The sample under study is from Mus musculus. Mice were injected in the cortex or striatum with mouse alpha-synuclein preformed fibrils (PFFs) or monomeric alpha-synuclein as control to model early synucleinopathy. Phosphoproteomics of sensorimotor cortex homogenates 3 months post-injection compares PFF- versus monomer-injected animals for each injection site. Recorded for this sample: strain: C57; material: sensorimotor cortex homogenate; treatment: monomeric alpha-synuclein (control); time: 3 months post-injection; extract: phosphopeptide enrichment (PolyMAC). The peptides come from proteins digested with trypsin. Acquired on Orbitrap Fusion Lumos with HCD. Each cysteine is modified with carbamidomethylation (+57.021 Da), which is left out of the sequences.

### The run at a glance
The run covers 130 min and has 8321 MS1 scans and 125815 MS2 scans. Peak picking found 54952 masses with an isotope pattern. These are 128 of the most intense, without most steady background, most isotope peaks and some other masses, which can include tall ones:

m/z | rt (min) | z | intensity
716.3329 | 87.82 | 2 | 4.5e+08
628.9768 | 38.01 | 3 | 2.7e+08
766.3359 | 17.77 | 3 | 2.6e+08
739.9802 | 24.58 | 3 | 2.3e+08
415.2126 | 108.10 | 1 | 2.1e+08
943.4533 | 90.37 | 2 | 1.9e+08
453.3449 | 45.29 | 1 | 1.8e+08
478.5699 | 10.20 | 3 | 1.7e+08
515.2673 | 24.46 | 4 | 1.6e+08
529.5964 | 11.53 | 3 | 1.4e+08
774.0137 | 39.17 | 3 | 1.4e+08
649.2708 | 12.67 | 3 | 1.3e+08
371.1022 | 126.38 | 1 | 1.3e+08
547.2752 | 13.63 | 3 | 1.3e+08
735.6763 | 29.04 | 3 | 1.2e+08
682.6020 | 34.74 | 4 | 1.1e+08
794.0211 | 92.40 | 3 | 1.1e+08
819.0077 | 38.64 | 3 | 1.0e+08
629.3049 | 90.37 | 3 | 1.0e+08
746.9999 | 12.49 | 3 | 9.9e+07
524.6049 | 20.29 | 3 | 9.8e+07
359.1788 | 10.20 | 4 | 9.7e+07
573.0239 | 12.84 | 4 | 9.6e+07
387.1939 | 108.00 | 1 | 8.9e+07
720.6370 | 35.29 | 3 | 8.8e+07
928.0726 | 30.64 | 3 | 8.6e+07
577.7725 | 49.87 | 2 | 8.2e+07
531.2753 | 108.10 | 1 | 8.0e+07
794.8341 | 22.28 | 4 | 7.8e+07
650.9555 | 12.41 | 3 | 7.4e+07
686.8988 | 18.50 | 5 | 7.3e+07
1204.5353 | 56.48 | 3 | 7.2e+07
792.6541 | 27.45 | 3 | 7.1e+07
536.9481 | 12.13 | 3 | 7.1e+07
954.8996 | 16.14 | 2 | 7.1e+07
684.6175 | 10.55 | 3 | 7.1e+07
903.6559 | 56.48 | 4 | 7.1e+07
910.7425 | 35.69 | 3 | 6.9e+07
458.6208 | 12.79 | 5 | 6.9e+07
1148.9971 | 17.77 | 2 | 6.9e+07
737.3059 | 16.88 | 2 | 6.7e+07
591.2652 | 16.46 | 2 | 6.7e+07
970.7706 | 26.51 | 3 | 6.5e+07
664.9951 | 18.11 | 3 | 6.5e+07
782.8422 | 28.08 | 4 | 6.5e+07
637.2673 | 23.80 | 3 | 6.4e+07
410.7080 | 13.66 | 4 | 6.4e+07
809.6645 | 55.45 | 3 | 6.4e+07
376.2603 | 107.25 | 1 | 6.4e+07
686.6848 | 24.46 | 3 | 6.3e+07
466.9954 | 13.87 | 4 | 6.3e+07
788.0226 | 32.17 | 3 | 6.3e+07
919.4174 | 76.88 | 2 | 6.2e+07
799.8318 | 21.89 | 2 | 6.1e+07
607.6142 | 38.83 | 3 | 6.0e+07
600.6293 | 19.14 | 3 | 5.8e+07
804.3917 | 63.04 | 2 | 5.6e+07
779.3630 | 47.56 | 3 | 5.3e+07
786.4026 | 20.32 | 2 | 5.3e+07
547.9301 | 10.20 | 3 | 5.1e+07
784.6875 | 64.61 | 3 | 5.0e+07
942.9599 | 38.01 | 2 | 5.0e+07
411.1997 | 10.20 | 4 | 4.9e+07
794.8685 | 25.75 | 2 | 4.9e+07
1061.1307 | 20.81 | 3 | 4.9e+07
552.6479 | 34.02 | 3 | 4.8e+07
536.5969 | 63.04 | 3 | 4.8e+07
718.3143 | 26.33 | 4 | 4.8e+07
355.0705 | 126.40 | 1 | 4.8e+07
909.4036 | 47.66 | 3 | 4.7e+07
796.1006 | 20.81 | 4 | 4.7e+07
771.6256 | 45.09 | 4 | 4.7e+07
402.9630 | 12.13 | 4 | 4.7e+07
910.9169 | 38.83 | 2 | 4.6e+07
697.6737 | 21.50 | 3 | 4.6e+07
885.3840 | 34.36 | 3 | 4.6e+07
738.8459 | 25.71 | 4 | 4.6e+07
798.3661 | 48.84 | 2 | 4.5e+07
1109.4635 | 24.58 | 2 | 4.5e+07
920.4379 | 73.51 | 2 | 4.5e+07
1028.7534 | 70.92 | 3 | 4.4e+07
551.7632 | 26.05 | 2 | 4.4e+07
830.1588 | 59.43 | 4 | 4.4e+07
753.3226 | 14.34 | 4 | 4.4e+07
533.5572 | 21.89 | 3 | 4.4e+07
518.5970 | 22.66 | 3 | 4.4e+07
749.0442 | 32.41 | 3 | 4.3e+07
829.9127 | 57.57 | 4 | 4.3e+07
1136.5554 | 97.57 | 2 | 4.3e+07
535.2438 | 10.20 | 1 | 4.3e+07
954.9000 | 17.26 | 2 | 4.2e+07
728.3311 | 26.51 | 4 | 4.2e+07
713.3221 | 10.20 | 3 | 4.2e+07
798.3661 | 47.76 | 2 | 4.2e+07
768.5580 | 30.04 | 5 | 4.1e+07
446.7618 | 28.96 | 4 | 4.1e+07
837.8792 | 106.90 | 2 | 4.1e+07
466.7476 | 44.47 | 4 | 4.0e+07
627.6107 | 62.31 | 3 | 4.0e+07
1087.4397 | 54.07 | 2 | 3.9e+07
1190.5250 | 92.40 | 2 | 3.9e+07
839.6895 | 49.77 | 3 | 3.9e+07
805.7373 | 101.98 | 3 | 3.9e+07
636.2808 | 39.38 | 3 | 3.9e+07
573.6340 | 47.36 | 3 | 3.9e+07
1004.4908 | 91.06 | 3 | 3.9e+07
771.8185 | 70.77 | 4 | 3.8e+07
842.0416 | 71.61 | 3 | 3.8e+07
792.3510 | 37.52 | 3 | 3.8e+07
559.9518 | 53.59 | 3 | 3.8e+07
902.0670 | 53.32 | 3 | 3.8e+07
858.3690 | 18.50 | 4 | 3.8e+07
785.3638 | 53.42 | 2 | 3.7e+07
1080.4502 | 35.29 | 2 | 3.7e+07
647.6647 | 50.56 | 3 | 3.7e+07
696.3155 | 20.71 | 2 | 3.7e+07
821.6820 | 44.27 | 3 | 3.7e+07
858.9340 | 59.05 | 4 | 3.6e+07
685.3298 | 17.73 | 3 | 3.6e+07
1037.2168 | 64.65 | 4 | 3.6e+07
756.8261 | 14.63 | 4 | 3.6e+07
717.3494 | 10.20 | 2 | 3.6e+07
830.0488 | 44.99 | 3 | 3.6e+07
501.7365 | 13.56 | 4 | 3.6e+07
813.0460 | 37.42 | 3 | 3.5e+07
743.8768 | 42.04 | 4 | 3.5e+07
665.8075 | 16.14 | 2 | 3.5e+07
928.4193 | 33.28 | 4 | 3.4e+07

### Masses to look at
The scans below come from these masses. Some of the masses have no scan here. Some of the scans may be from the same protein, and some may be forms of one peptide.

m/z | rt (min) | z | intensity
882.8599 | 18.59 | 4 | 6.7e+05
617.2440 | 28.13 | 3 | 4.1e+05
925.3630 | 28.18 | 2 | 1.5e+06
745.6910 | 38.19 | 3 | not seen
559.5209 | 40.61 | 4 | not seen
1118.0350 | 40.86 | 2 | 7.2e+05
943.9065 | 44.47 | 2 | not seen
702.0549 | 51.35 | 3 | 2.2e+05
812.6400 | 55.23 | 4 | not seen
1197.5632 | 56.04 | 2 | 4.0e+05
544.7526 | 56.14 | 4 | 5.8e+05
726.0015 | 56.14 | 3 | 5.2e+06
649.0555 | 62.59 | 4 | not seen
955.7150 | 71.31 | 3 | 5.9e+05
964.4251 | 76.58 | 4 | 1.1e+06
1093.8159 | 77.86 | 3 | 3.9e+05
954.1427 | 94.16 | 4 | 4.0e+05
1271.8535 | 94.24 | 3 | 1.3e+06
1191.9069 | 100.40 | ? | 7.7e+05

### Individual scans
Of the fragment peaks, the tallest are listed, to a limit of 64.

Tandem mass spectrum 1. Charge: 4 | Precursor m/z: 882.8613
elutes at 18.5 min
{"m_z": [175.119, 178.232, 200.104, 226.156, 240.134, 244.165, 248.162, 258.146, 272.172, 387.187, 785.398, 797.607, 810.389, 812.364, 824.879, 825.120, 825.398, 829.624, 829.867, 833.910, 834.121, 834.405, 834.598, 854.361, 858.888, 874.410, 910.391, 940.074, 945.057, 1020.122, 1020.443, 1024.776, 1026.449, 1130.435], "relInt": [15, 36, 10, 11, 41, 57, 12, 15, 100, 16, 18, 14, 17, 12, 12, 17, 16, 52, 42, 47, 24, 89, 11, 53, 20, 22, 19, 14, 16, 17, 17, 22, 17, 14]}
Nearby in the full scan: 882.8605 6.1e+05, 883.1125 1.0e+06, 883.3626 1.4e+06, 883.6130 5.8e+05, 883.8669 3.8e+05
Marked peaks: no ion series assigned
Assignment: no reliable match

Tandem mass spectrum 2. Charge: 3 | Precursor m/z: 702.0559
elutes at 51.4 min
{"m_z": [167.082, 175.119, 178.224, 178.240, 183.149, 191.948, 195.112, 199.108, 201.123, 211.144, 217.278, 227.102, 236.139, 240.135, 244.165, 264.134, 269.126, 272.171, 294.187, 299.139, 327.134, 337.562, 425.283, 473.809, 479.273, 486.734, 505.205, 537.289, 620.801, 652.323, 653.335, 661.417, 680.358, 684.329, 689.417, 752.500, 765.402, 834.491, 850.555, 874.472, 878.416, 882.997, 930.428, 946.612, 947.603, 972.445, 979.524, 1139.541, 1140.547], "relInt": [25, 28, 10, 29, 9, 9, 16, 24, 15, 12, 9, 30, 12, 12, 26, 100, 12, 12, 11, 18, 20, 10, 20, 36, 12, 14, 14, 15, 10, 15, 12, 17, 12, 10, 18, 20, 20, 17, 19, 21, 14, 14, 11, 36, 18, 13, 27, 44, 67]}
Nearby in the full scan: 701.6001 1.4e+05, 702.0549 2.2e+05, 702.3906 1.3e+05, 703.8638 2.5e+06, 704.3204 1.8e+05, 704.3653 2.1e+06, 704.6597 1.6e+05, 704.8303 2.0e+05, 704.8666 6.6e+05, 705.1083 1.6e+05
Marked peaks: 1140.547 is b_10-H2O, 946.612 is y_9, 473.809 is y_9++, 979.524 is b_18++, 244.165 is y_2, 874.472 is y_16-NH3++, 425.283 is y_8++, 752.500 is y_7, 882.997 is y_16++, 211.144 is b_2, 183.149 is a_2
Assignment: IPEPSS[Phospho]PIKEPPPVLAKPK (leaning, 75%) / IPEPS[Phospho]SPIKEPPPVLAKPK (doubtful, 15%)
The peaks do not settle the modification site.
From: Myopalladin (Mypn, Q5DTJ9)

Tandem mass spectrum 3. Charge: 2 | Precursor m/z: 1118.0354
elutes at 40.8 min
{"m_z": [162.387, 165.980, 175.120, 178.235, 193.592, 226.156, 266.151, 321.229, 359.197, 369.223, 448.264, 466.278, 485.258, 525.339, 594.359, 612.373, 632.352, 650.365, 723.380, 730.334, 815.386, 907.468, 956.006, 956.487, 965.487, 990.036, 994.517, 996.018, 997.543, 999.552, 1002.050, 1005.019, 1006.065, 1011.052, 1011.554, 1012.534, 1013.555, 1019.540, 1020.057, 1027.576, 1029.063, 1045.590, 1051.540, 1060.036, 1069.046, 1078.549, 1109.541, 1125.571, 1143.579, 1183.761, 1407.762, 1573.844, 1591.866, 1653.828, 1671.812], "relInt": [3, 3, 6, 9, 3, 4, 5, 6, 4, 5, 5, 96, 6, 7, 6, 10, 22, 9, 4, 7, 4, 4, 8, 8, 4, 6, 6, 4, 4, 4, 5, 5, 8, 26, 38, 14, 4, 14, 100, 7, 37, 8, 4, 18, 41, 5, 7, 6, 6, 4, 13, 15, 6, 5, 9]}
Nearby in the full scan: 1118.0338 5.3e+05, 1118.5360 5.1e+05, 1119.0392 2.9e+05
Marked peaks: 466.278 is y_4, 1069.046 is precursor-H3PO4++, 632.352 is y_6-H3PO4, 1012.534 is b_10, 1407.762 is b_14-H3PO4, 612.373 is b_6, 1671.812 is b_16-H3PO4, 730.334 is y_6, 525.339 is b_5, 594.359 is b_6-H2O, 175.120 is y_1, 321.229 is b_3-H2O, 994.517 is b_10-H2O, 448.264 is y_4-H2O, 369.223 is y_3, 1051.540 is b_11-H2O, 226.156 is b_2
Assignment: KPLSVSPSTDGLRS[Phospho]PS[Phospho]PPPR (leaning, 75%) / KPLSVS[Phospho]PSTDGLRSPS[Phospho]PPPR (doubtful, 5%)
The peaks do not settle the modification site.
From: Isoform 2 of Sorbin and SH3 domain-containing protein 2 (Sorbs2, Q3UTJ2-2) (or a close relative), if the peptide is right

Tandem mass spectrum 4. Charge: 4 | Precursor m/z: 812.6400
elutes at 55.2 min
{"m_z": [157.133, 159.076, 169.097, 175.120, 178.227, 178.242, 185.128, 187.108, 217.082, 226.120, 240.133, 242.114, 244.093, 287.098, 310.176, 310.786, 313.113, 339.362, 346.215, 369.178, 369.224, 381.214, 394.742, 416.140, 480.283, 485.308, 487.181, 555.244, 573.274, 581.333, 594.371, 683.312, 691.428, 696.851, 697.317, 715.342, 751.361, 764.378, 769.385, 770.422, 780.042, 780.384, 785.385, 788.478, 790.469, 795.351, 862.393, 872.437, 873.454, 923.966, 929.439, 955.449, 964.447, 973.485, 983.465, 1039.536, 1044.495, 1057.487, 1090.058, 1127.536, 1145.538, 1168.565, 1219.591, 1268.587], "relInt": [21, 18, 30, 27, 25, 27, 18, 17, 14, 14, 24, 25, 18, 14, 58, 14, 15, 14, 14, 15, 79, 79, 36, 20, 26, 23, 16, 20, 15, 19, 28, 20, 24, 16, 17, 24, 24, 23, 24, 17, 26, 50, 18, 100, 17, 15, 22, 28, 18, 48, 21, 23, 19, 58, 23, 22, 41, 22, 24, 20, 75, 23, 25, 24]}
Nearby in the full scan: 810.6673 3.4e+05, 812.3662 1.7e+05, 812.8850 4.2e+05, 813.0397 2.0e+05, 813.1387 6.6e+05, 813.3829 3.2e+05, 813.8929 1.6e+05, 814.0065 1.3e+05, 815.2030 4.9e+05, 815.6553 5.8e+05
Marked peaks: 788.478 is y_7, 369.224 is y_3, 780.384 is y_14-H3PO4++, 923.966 is y_17-H3PO4++, 394.742 is y_7++, 594.371 is y_5, 175.120 is y_1, 691.428 is y_6, 955.449 is b_10-NH3, 983.465 is y_27+++, 1168.565 is y_22-H3PO4++, 157.133 is a_2, 929.439 is y_16++, 416.140 is internal-DGNE, 964.447 is y_26+++, 185.128 is b_2, 244.093 is internal-ADG, 287.098 is internal-DGN, 346.215 is y_6++
Assignment: IADGNEITTGTMVSSIDS[Phospho]EKQDSPPPKPPR (tentative, 45%) / IADGNEITTGTMVSSIDSEKQDS[Phospho]PPPKPPR (tentative, 40%)
The peaks do not settle the modification site.
From: Tyrosine-protein phosphatase non-receptor type 12 (Ptpn12, P35831)

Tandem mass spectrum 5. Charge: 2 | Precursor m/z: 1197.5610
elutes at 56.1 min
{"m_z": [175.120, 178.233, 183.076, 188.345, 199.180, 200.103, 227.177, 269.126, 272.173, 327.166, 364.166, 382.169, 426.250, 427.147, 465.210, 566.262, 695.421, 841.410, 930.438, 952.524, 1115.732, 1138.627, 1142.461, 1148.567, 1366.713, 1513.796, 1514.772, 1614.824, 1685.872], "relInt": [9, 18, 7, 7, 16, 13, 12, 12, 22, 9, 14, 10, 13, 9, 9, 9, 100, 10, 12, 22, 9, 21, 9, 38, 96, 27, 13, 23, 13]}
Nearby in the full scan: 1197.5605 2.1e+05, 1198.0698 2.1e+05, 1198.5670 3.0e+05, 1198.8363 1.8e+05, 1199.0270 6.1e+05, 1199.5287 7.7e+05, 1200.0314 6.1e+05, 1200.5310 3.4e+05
Marked peaks: 695.421 is y_6, 1366.713 is y_12, 1148.567 is precursor-H3PO4++, 1513.796 is y_13, 1614.824 is y_14, 952.524 is y_8, 272.173 is y_2, 1138.627 is y_10, 1685.872 is y_15, 200.103 is b_2, 930.438 is b_10-H3PO4, 269.126 is b_3-H2O, 175.120 is y_1, 327.166 is internal-PASA, 183.076 is b_2-NH3
Assignment: AQSS[Phospho]PASATFPMSVQEPPTKPR (tentative, 45%) / AQS[Phospho]SPASATFPMSVQEPPTKPR (doubtful, 35%) / AQSSPAS[Phospho]ATFPMSVQEPPTKPR (doubtful, 10%)
The peaks do not settle the modification site.
From: Histone deacetylase 4 (Hdac4, Q6NZM9)

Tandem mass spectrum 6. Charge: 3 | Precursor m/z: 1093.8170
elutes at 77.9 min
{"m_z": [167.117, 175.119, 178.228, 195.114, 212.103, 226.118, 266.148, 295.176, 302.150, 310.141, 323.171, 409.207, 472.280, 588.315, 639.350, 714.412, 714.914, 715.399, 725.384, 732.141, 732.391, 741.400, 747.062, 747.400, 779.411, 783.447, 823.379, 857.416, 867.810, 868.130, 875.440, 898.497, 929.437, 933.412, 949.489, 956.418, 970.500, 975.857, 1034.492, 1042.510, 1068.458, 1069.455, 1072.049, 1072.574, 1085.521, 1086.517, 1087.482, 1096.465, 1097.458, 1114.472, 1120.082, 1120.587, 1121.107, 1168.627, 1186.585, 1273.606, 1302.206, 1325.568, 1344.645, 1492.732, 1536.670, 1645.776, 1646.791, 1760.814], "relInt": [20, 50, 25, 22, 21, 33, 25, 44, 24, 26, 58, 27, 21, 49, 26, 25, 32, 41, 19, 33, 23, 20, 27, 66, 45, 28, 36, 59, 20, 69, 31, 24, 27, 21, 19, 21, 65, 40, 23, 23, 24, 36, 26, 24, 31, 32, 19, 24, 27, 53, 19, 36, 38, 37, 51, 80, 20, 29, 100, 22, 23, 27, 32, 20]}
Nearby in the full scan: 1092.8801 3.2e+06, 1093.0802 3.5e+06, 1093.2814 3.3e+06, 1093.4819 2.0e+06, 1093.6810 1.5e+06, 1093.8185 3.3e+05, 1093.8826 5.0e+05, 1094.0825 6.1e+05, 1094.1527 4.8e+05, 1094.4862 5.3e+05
Marked peaks: 1344.645 is y_12, 1273.606 is y_11, 970.500 is y_8, 857.416 is y_7, 1114.472 is b_12-H3PO4, 1186.585 is y_10, 175.119 is y_1, 1646.791 is y_15 M+1, 1086.517 is y_9 M+1, 1085.521 is y_9, 1325.568 is b_15-H3PO4, 1645.776 is y_15, 639.350 is y_5, 302.150 is internal-PGF, 1034.492 is y_21++, 1536.670 is b_18-H3PO4, 212.103 is internal-PGG
Assignment: GSSEAS[Phospho]PSRDASPGGPGGPGFASTDISMYTLSR (tentative, 60%) / GSS[Phospho]EASPSRDASPGGPGGPGFASTDISMYTLSR (doubtful, 10%) / GSSEASPSRDAS[Phospho]PGGPGGPGFASTDISMYTLSR (doubtful, 5%) / GS[Phospho]SEASPSRDASPGGPGGPGFASTDISMYTLSR (doubtful, 5%)
The peaks do not settle the modification site.
From: Voltage-dependent calcium channel gamma-8 subunit (Cacng8, Q8VHW2)

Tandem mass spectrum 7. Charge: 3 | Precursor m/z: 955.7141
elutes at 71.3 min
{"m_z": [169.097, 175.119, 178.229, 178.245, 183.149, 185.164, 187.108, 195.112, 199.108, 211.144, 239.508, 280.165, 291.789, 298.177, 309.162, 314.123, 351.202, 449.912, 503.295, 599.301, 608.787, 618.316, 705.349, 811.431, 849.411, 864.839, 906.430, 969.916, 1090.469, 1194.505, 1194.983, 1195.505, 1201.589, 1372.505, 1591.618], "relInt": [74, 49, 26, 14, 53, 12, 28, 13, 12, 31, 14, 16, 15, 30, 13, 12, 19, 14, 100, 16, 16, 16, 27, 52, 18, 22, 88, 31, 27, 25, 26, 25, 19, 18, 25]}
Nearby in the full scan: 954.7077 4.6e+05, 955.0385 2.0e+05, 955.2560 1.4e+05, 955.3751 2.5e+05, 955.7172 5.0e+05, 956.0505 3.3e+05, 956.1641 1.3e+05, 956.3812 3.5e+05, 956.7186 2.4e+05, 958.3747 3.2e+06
Marked peaks: 503.295 is y_5, 906.430 is y_10, 169.097 is b_2, 183.149 is internal-PL-CO, 175.119 is y_1, 211.144 is internal-PL, 298.177 is internal-PLS, 1090.469 is y_12-H3PO4, 705.349 is y_7, 351.202 is b_4-H2O, 1372.505 is y_14-H3PO4, 849.411 is y_9, 280.165 is internal-PLS-H2O, 618.316 is y_6
Assignment: APLSFTNPLHSDDS[Phospho]DS[Phospho]DGGSSDGAVTR (doubtful, 30%) / APLS[Phospho]FTNPLHSDDSDS[Phospho]DGGSSDGAVTR (doubtful, 20%) / APLSFTNPLHS[Phospho]DDSDS[Phospho]DGGSSDGAVTR (doubtful, 15%) / APLSFT[Phospho]NPLHSDDSDS[Phospho]DGGSSDGAVTR (doubtful, 10%)
The peaks do not settle the modification site.
From: Tyrosine-protein phosphatase non-receptor type 12 (Ptpn12, P35831), if the peptide is right

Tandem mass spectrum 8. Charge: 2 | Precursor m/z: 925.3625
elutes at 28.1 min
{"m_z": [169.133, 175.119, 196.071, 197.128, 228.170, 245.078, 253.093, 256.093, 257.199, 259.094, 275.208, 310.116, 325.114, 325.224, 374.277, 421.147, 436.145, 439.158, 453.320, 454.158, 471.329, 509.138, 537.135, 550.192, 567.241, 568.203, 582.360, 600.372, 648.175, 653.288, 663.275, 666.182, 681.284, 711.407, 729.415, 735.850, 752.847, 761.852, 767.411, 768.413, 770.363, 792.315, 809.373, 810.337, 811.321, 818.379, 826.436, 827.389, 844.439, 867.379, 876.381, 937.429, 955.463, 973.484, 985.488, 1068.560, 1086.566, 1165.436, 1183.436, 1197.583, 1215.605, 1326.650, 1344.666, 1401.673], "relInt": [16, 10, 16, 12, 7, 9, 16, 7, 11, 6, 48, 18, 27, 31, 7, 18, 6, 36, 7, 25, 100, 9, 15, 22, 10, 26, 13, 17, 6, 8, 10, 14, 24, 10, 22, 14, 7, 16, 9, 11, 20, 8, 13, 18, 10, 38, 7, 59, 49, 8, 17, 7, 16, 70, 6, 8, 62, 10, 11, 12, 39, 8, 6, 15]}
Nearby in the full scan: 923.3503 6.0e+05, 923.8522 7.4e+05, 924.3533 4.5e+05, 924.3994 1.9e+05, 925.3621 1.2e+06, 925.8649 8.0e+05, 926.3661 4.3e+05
Marked peaks: 471.329 is y_4, 973.484 is y_8, 1086.566 is y_9, 844.439 is y_7, 275.208 is y_2, 1215.605 is y_10, 325.224 is internal-PVK, 729.415 is y_6, 876.381 is precursor-H3PO4++, 600.372 is y_5, 169.133 is internal-PV-CO, 537.135 is b_6-H3PO4, 1401.673 is y_12, 666.182 is b_7-H3PO4, 735.850 is y_13-H3PO4++, 582.360 is y_5-H2O, 197.128 is internal-PV, 257.199 is y_2-H2O, 711.407 is y_6-H2O, 245.078 is internal-ED, 1068.560 is y_9-H2O, 1326.650 is y_11-H2O, 453.320 is y_4-H2O, 374.277 is y_3, 228.170 is internal-VK, 826.436 is y_7-H2O, 259.094 is internal-EE
Assignment: GGS[Phospho]S[Phospho]GEELEDEEPVKK (confident, 99%)
From: Hepatoma-derived growth factor-related protein 2 (Hdgfl2, Q3UMU9)

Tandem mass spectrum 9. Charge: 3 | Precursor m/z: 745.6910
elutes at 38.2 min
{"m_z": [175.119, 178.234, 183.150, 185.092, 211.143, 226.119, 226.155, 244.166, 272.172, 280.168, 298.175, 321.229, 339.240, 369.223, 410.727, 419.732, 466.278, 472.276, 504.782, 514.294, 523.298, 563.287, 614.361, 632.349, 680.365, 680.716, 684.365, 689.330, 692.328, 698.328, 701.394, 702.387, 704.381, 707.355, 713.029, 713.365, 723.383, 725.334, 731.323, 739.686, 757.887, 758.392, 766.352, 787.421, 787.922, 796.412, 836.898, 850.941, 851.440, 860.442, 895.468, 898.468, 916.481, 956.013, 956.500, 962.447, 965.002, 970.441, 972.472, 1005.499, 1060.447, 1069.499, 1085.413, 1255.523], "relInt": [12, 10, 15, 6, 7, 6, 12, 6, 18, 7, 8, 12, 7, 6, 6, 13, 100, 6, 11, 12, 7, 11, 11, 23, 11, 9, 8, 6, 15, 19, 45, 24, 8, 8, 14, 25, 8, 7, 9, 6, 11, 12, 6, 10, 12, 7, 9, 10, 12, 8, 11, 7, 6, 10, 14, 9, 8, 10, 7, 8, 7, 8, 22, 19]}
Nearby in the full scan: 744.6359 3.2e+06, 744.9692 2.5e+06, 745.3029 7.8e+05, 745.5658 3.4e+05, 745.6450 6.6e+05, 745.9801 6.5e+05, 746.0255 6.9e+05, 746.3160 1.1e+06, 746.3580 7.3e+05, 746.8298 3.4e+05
Marked peaks: 466.278 is y_4, 713.365 is precursor-H3PO4+++ M+1, 632.349 is y_6-H3PO4, 272.172 is y_2, 713.029 is precursor-H3PO4+++, 175.119 is y_1, 226.155 is b_2, 321.229 is b_3-H2O, 563.287 is y_10-H2O++, 298.175 is internal-PLS, 704.381 is b_14-H3PO4++, 723.383 is y_14-H3PO4++, 523.298 is y_10-H3PO4++, 280.168 is internal-PLS-H2O, 339.240 is b_3, 369.223 is y_3, 739.686 is precursor-H2O+++
Assignment: KPLSVS[Phospho]PSTDGLRSPS[Phospho]PPPR (tentative, 50%) / KPLS[Phospho]VSPSTDGLRSPS[Phospho]PPPR (doubtful, 30%)
The peaks do not settle the modification site.
From: Isoform 2 of Sorbin and SH3 domain-containing protein 2 (Sorbs2, Q3UTJ2-2) (or a close relative), if the peptide is right

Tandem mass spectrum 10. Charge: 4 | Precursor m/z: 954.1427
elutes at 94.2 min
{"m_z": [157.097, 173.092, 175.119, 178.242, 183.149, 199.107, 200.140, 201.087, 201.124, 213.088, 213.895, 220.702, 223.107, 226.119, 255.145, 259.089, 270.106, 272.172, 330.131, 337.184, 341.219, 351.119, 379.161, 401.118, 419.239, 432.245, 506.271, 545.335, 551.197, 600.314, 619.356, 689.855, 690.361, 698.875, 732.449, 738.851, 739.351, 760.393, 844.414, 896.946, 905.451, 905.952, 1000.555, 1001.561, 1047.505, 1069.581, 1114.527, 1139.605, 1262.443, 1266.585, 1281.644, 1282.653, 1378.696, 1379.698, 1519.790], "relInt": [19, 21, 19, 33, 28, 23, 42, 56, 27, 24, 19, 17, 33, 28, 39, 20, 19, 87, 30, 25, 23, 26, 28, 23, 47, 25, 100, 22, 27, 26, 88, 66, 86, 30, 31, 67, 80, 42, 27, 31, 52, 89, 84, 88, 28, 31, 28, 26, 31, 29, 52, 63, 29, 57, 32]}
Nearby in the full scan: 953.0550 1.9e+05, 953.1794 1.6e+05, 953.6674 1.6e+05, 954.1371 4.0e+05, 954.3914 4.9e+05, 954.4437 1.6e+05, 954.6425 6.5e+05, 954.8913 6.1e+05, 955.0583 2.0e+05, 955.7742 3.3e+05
Marked peaks: 506.271 is y_4, 1001.561 is y_9 M+1, 619.356 is y_5, 272.172 is y_2, 690.361 is y_13-H3PO4++ M+1, 1000.555 is y_9, 739.351 is y_13++ M+1, 738.851 is y_13++, 689.855 is y_13-H3PO4++, 1282.653 is y_12-H3PO4 M+1, 201.087 is b_2, 1281.644 is y_12-H3PO4, 419.239 is y_3, 255.145 is y_2-NH3, 1069.581 is y_10-H3PO4, 732.449 is y_6, 1262.443 is b_11, 330.131 is b_3, 1378.696 is y_13-H3PO4, 341.219 is internal-NLL, 173.092 is a_2, 175.119 is y_1
Assignment: AEEEECENDGVGGSLLCS[Phospho]YGTPPDS[Phospho]PGNLLSFPR (doubtful, 30%) / AEEEECENDGVGGS[Phospho]LLCSYGTPPDS[Phospho]PGNLLSFPR (doubtful, 30%) / AEEEECENDGVGGSLLCSYGT[Phospho]PPDS[Phospho]PGNLLSFPR (doubtful, 15%) / AEEEECENDGVGGSLLCSY[Phospho]GTPPDS[Phospho]PGNLLSFPR (doubtful, 15%)
The peaks do not settle the modification site.
From: Phosphatidylinositol 5-phosphate 4-kinase type-2 beta (Pip4k2b, Q80XI4)

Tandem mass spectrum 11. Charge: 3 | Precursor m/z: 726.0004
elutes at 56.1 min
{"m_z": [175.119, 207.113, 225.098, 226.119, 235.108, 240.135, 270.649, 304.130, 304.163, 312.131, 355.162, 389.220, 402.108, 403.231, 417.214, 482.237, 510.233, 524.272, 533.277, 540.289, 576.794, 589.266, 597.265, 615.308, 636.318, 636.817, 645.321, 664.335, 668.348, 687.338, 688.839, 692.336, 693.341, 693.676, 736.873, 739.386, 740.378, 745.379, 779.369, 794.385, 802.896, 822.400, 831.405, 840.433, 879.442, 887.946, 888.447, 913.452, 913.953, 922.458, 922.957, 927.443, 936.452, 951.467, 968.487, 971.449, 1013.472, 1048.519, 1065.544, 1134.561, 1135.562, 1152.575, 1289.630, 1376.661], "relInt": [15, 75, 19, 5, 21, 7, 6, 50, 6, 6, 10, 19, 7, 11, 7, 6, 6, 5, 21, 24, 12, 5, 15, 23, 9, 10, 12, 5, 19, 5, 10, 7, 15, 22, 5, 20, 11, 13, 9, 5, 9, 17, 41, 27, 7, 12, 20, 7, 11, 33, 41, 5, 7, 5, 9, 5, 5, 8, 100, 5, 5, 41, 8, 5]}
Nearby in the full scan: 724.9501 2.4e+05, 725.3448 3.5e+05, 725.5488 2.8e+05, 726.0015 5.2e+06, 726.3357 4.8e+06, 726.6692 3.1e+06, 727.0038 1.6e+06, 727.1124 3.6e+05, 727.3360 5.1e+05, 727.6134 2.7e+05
Marked peaks: 1065.544 is y_9, 207.113 is a_2, 304.130 is b_3-H3PO4, 1152.575 is y_10, 831.405 is y_15++, 922.957 is y_17-H3PO4++ M+1, 922.458 is y_17-H3PO4++, 840.433 is y_7, 540.289 is y_4, 693.676 is precursor-H3PO4+++ M+1, 533.277 is y_9++, 235.108 is b_2, 888.447 is y_16++ M+1, 739.386 is y_6, 668.348 is y_5, 225.098 is internal-SH, 822.400 is y_15-H2O++, 693.341 is precursor-H3PO4+++, 175.119 is y_1, 745.379 is y_13++, 887.946 is y_16++, 576.794 is y_10++, 645.321 is y_11++, 403.231 is y_3, 688.839 is y_12++, 636.817 is y_11-H2O++ M+1, 968.487 is y_8, 802.896 is y_14++, 636.318 is y_11-H2O++, 1048.519 is y_9-NH3, 1289.630 is y_11, 417.214 is b_4-H3PO4, 402.108 is b_3, 304.163 is y_2, 270.649 is y_4++, 312.131 is internal-SHS, 589.266 is b_6-H3PO4, 1013.472 is b_10-H3PO4, 951.467 is y_8-NH3, 1135.562 is y_10-H2O M+1, 524.272 is y_9-H2O++, 794.385 is y_14-NH3++, 736.873 is y_13-NH3++, 1376.661 is y_12, 226.119 is internal-PQ, 1134.561 is y_10-H2O, 971.449 is y_17++
Assignment: SFS[Phospho]LGDLSHSPQTAQHVER (confident, 99%)
From: Coiled-coil domain-containing protein 177 (Ccdc177, Q3UHB8)

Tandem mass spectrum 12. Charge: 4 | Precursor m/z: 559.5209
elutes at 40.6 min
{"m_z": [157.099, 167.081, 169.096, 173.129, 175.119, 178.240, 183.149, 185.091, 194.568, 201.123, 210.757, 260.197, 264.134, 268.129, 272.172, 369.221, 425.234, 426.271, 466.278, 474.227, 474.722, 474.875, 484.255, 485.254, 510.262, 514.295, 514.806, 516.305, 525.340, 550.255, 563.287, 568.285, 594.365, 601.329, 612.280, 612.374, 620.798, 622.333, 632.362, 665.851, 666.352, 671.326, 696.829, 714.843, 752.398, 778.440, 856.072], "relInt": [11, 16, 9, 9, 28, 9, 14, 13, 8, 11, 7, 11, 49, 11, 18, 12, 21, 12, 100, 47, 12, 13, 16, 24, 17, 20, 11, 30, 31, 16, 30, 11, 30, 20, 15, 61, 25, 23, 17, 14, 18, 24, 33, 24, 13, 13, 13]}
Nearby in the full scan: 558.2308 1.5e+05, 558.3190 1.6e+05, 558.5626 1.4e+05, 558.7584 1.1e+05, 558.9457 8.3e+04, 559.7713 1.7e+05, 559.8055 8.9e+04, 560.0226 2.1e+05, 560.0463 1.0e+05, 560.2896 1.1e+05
Marked peaks: 466.278 is y_4, 612.374 is b_6, 525.340 is b_5, 563.287 is y_10-H3PO4++, 594.365 is b_6-H2O, 175.119 is y_1, 620.798 is y_11-H3PO4++, 714.843 is y_13-H3PO4++, 671.326 is y_12-H3PO4++, 272.172 is y_2, 167.081 is internal-SP-H2O, 778.440 is b_8-H2O, 185.091 is internal-SP, 426.271 is b_4, 369.221 is y_3, 157.099 is internal-SP-CO, 201.123 is internal-LS, 173.129 is internal-LS-CO
Assignment: KPLSVSPSTDGLRS[Phospho]PS[Phospho]PPPR (confident, 99%)
From: Isoform 2 of Sorbin and SH3 domain-containing protein 2 (Sorbs2, Q3UTJ2-2) (or a close relative)

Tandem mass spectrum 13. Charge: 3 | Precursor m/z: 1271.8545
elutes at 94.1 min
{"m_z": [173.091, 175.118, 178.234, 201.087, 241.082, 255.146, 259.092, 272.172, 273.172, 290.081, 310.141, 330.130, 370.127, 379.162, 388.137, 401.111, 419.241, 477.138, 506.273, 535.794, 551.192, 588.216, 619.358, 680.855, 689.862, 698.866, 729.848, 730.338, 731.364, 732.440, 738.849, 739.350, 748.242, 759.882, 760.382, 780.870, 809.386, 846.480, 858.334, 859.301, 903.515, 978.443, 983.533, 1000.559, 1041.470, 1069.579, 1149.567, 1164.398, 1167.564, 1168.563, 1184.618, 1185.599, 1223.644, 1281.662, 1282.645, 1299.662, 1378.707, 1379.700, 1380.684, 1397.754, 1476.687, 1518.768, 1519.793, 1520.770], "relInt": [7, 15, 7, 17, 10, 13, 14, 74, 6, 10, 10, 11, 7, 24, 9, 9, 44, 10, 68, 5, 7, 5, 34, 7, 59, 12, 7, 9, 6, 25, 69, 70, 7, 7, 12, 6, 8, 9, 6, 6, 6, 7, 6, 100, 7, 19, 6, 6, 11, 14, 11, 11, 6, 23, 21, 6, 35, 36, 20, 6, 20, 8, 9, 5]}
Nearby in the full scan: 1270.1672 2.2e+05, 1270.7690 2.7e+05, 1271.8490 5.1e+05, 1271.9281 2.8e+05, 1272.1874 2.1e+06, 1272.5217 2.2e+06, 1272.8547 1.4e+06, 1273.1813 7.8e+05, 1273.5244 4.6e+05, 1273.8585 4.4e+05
Marked peaks: 1000.559 is y_9, 272.172 is y_2, 739.350 is y_13++ M+1, 738.849 is y_13++, 506.273 is y_4, 689.862 is y_13-H3PO4++, 419.241 is y_3, 1379.700 is y_13-H3PO4 M+1, 1378.707 is y_13-H3PO4, 619.358 is y_5, 732.440 is y_6, 1281.662 is y_12-H3PO4, 1476.687 is y_13, 1069.579 is y_10-H3PO4, 201.087 is b_2, 175.118 is y_1, 259.092 is internal-EE, 1168.563 is y_10 M+1, 255.146 is y_2-NH3, 1167.564 is y_10, 1184.618 is y_11-H3PO4, 330.130 is b_3, 477.138 is internal-PPDS[Phospho], 290.081 is internal-EC, 241.082 is internal-EE-H2O, 310.141 is internal-PPD, 730.338 is y_13-NH3++, 388.137 is internal-EEE, 846.480 is y_7, 729.848 is y_13-H2O++, 370.127 is internal-EEE-H2O, 173.091 is a_2, 748.242 is b_6, 903.515 is y_8, 983.533 is y_9-NH3, 588.216 is b_5
Assignment: AEEEECENDGVGGSLLCS[Phospho]YGTPPDS[Phospho]PGNLLSFPR (tentative, 45%) / AEEEECENDGVGGS[Phospho]LLCSYGTPPDS[Phospho]PGNLLSFPR (doubtful, 25%) / AEEEECENDGVGGSLLCSY[Phospho]GTPPDS[Phospho]PGNLLSFPR (doubtful, 20%) / AEEEECENDGVGGSLLCSYGT[Phospho]PPDS[Phospho]PGNLLSFPR (doubtful, 5%)
The peaks do not settle the modification site.
From: Phosphatidylinositol 5-phosphate 4-kinase type-2 beta (Pip4k2b, Q80XI4)

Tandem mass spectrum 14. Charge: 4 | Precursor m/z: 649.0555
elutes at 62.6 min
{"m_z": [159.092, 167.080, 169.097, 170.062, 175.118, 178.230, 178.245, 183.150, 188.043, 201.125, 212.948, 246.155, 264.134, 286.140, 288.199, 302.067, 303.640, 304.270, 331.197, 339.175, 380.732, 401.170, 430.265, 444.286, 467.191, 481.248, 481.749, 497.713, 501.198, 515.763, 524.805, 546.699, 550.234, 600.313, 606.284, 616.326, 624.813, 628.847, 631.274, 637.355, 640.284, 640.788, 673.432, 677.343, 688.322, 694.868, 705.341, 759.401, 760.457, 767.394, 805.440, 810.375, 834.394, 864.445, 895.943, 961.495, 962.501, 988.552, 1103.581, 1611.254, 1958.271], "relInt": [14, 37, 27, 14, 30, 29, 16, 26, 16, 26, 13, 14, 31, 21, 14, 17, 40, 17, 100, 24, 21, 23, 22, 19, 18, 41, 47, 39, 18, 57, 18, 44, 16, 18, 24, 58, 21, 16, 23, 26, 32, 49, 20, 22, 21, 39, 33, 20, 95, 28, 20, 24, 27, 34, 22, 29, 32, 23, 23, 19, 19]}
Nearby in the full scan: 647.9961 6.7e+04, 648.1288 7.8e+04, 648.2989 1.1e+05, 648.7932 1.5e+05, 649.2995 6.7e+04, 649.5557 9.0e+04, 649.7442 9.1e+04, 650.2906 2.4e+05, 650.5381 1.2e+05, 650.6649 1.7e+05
Marked peaks: 331.197 is y_3, 760.457 is y_7, 640.788 is b_11-H3PO4++ M+1, 546.699 is b_8++, 303.640 is b_5-H3PO4++, 694.868 is y_13++, 497.713 is b_8-H3PO4++, 705.341 is b_6-H3PO4, 640.284 is b_11-H3PO4++, 834.394 is b_7-H3PO4, 637.355 is y_12++, 1103.581 is y_10, 895.943 is y_16++, 430.265 is internal-ISTK, 286.140 is internal-LDG, 380.732 is y_7++, 673.432 is y_6, 444.286 is y_4, 628.847 is y_12-NH3++
Assignment: ERHNS[Phospho]VECLDGLDDISTKLPSK (confident, 99%)
From: G protein-activated inward rectifier potassium channel 1 (Kcnj3, P63250)

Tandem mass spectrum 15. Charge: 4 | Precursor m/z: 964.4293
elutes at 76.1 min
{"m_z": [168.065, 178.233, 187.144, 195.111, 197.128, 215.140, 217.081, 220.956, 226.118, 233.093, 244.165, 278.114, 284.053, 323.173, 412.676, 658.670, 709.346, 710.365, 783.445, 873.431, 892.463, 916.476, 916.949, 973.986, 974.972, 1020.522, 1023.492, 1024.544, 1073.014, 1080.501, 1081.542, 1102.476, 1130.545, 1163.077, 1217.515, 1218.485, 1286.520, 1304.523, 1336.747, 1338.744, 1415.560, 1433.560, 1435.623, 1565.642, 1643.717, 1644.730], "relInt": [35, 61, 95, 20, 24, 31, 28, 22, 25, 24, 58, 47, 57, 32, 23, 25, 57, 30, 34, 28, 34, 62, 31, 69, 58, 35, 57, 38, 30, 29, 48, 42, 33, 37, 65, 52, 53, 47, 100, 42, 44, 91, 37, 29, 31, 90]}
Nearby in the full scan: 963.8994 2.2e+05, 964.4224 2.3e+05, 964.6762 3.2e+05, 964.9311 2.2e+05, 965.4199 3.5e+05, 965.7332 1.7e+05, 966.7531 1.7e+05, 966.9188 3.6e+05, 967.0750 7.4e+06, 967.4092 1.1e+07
Marked peaks: 1336.747 is y_12-H3PO4, 187.144 is a_2, 1433.560 is b_12, 973.986 is y_17-H3PO4++, 1217.515 is b_10, 916.476 is y_16-H3PO4++, 244.165 is y_2, 709.346 is b_6, 1286.520 is b_11-H2O, 1304.523 is b_11, 278.114 is internal-YN, 1415.560 is b_12-H2O, 1102.476 is b_9, 215.140 is b_2, 217.081 is internal-SE, 197.128 is b_2-H2O
Assignment: TLLDHEYDDDSEYNVDSYNMPVKDVDKELS[Phospho]PK via the M+1 peak (fairly confident, 85%)
From: Clavesin-2 (Clvs2, Q8BG92)

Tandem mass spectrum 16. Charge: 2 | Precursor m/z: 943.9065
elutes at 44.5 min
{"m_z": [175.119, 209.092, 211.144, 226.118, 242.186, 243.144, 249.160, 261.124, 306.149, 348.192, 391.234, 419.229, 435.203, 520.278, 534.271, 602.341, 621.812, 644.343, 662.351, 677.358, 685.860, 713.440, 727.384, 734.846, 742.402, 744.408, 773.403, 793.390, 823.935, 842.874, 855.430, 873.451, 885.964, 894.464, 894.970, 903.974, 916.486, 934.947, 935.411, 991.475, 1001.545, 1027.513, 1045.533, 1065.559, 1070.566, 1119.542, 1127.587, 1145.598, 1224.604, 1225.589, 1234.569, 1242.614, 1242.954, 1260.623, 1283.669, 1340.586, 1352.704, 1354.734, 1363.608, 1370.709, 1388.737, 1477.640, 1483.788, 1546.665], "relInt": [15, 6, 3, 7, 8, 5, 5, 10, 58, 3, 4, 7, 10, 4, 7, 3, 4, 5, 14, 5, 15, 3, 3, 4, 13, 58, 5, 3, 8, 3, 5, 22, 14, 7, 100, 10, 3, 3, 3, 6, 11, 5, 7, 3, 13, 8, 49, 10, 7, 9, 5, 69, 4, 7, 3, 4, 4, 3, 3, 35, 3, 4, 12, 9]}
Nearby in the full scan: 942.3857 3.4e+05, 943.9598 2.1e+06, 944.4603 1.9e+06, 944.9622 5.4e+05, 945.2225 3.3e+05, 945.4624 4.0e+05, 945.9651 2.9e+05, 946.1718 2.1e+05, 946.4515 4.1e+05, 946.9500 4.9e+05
Marked peaks: 175.119 is y_1, 1546.665 is y_13-H3PO4, 1119.542 is y_9, 226.118 is b_2-NH3, 991.475 is y_8, 773.403 is y_6, 1234.569 is y_10, 243.144 is b_2, 1477.640 is y_12, 602.341 is y_4, 1363.608 is y_11
Assignment: NKS[Phospho]NEDQSMGNWQIR (fairly confident, 90%)
From: Prelamin-A/C (Lmna, P48678)

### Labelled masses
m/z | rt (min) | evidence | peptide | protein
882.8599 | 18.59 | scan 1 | not assigned | -
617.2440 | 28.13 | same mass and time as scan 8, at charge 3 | GGS[Phospho]S[Phospho]GEELEDEEPVKK | Hdgfl2
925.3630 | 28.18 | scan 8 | GGS[Phospho]S[Phospho]GEELEDEEPVKK | Hdgfl2
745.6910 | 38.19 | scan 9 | KPLSVS[Phospho]PSTDGLRSPS[Phospho]PPPR (only a guess) | Sorbs2 (or a close relative), if the peptide is right
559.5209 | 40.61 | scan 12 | KPLSVSPSTDGLRS[Phospho]PS[Phospho]PPPR | Sorbs2 (or a close relative)
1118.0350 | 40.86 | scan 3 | KPLSVSPSTDGLRS[Phospho]PS[Phospho]PPPR (uncertain) | Sorbs2 (or a close relative), if the peptide is right
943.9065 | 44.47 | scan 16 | NKS[Phospho]NEDQSMGNWQIR | Lmna
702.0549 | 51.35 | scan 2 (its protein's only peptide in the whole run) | IPEPSS[Phospho]PIKEPPPVLAKPK (site uncertain) | Mypn (rests on one peptide)
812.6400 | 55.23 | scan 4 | IADGNEITTGTMVSSIDS[Phospho]EKQDSPPPKPPR (site uncertain) | Ptpn12
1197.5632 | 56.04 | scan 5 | AQSS[Phospho]PASATFPMSVQEPPTKPR (site uncertain) | Hdac4
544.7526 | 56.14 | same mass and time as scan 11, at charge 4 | SFS[Phospho]LGDLSHSPQTAQHVER | Ccdc177
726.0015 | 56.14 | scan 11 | SFS[Phospho]LGDLSHSPQTAQHVER | Ccdc177
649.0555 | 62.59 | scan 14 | ERHNS[Phospho]VECLDGLDDISTKLPSK | Kcnj3
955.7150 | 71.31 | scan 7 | APLSFTNPLHSDDS[Phospho]DS[Phospho]DGGSSDGAVTR (only a guess) | Ptpn12, if the peptide is right
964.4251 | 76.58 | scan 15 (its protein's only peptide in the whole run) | TLLDHEYDDDSEYNVDSYNMPVKDVDKELS[Phospho]PK via the M+1 peak | Clvs2 (rests on one peptide)
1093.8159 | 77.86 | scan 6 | GSSEAS[Phospho]PSRDASPGGPGGPGFASTDISMYTLSR (site uncertain) | Cacng8
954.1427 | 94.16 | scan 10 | AEEEECENDGVGGSLLCS[Phospho]YGTPPDS[Phospho]PGNLLSFPR (site uncertain) | Pip4k2b
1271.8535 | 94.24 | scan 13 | AEEEECENDGVGGSLLCS[Phospho]YGTPPDS[Phospho]PGNLLSFPR (site uncertain) | Pip4k2b
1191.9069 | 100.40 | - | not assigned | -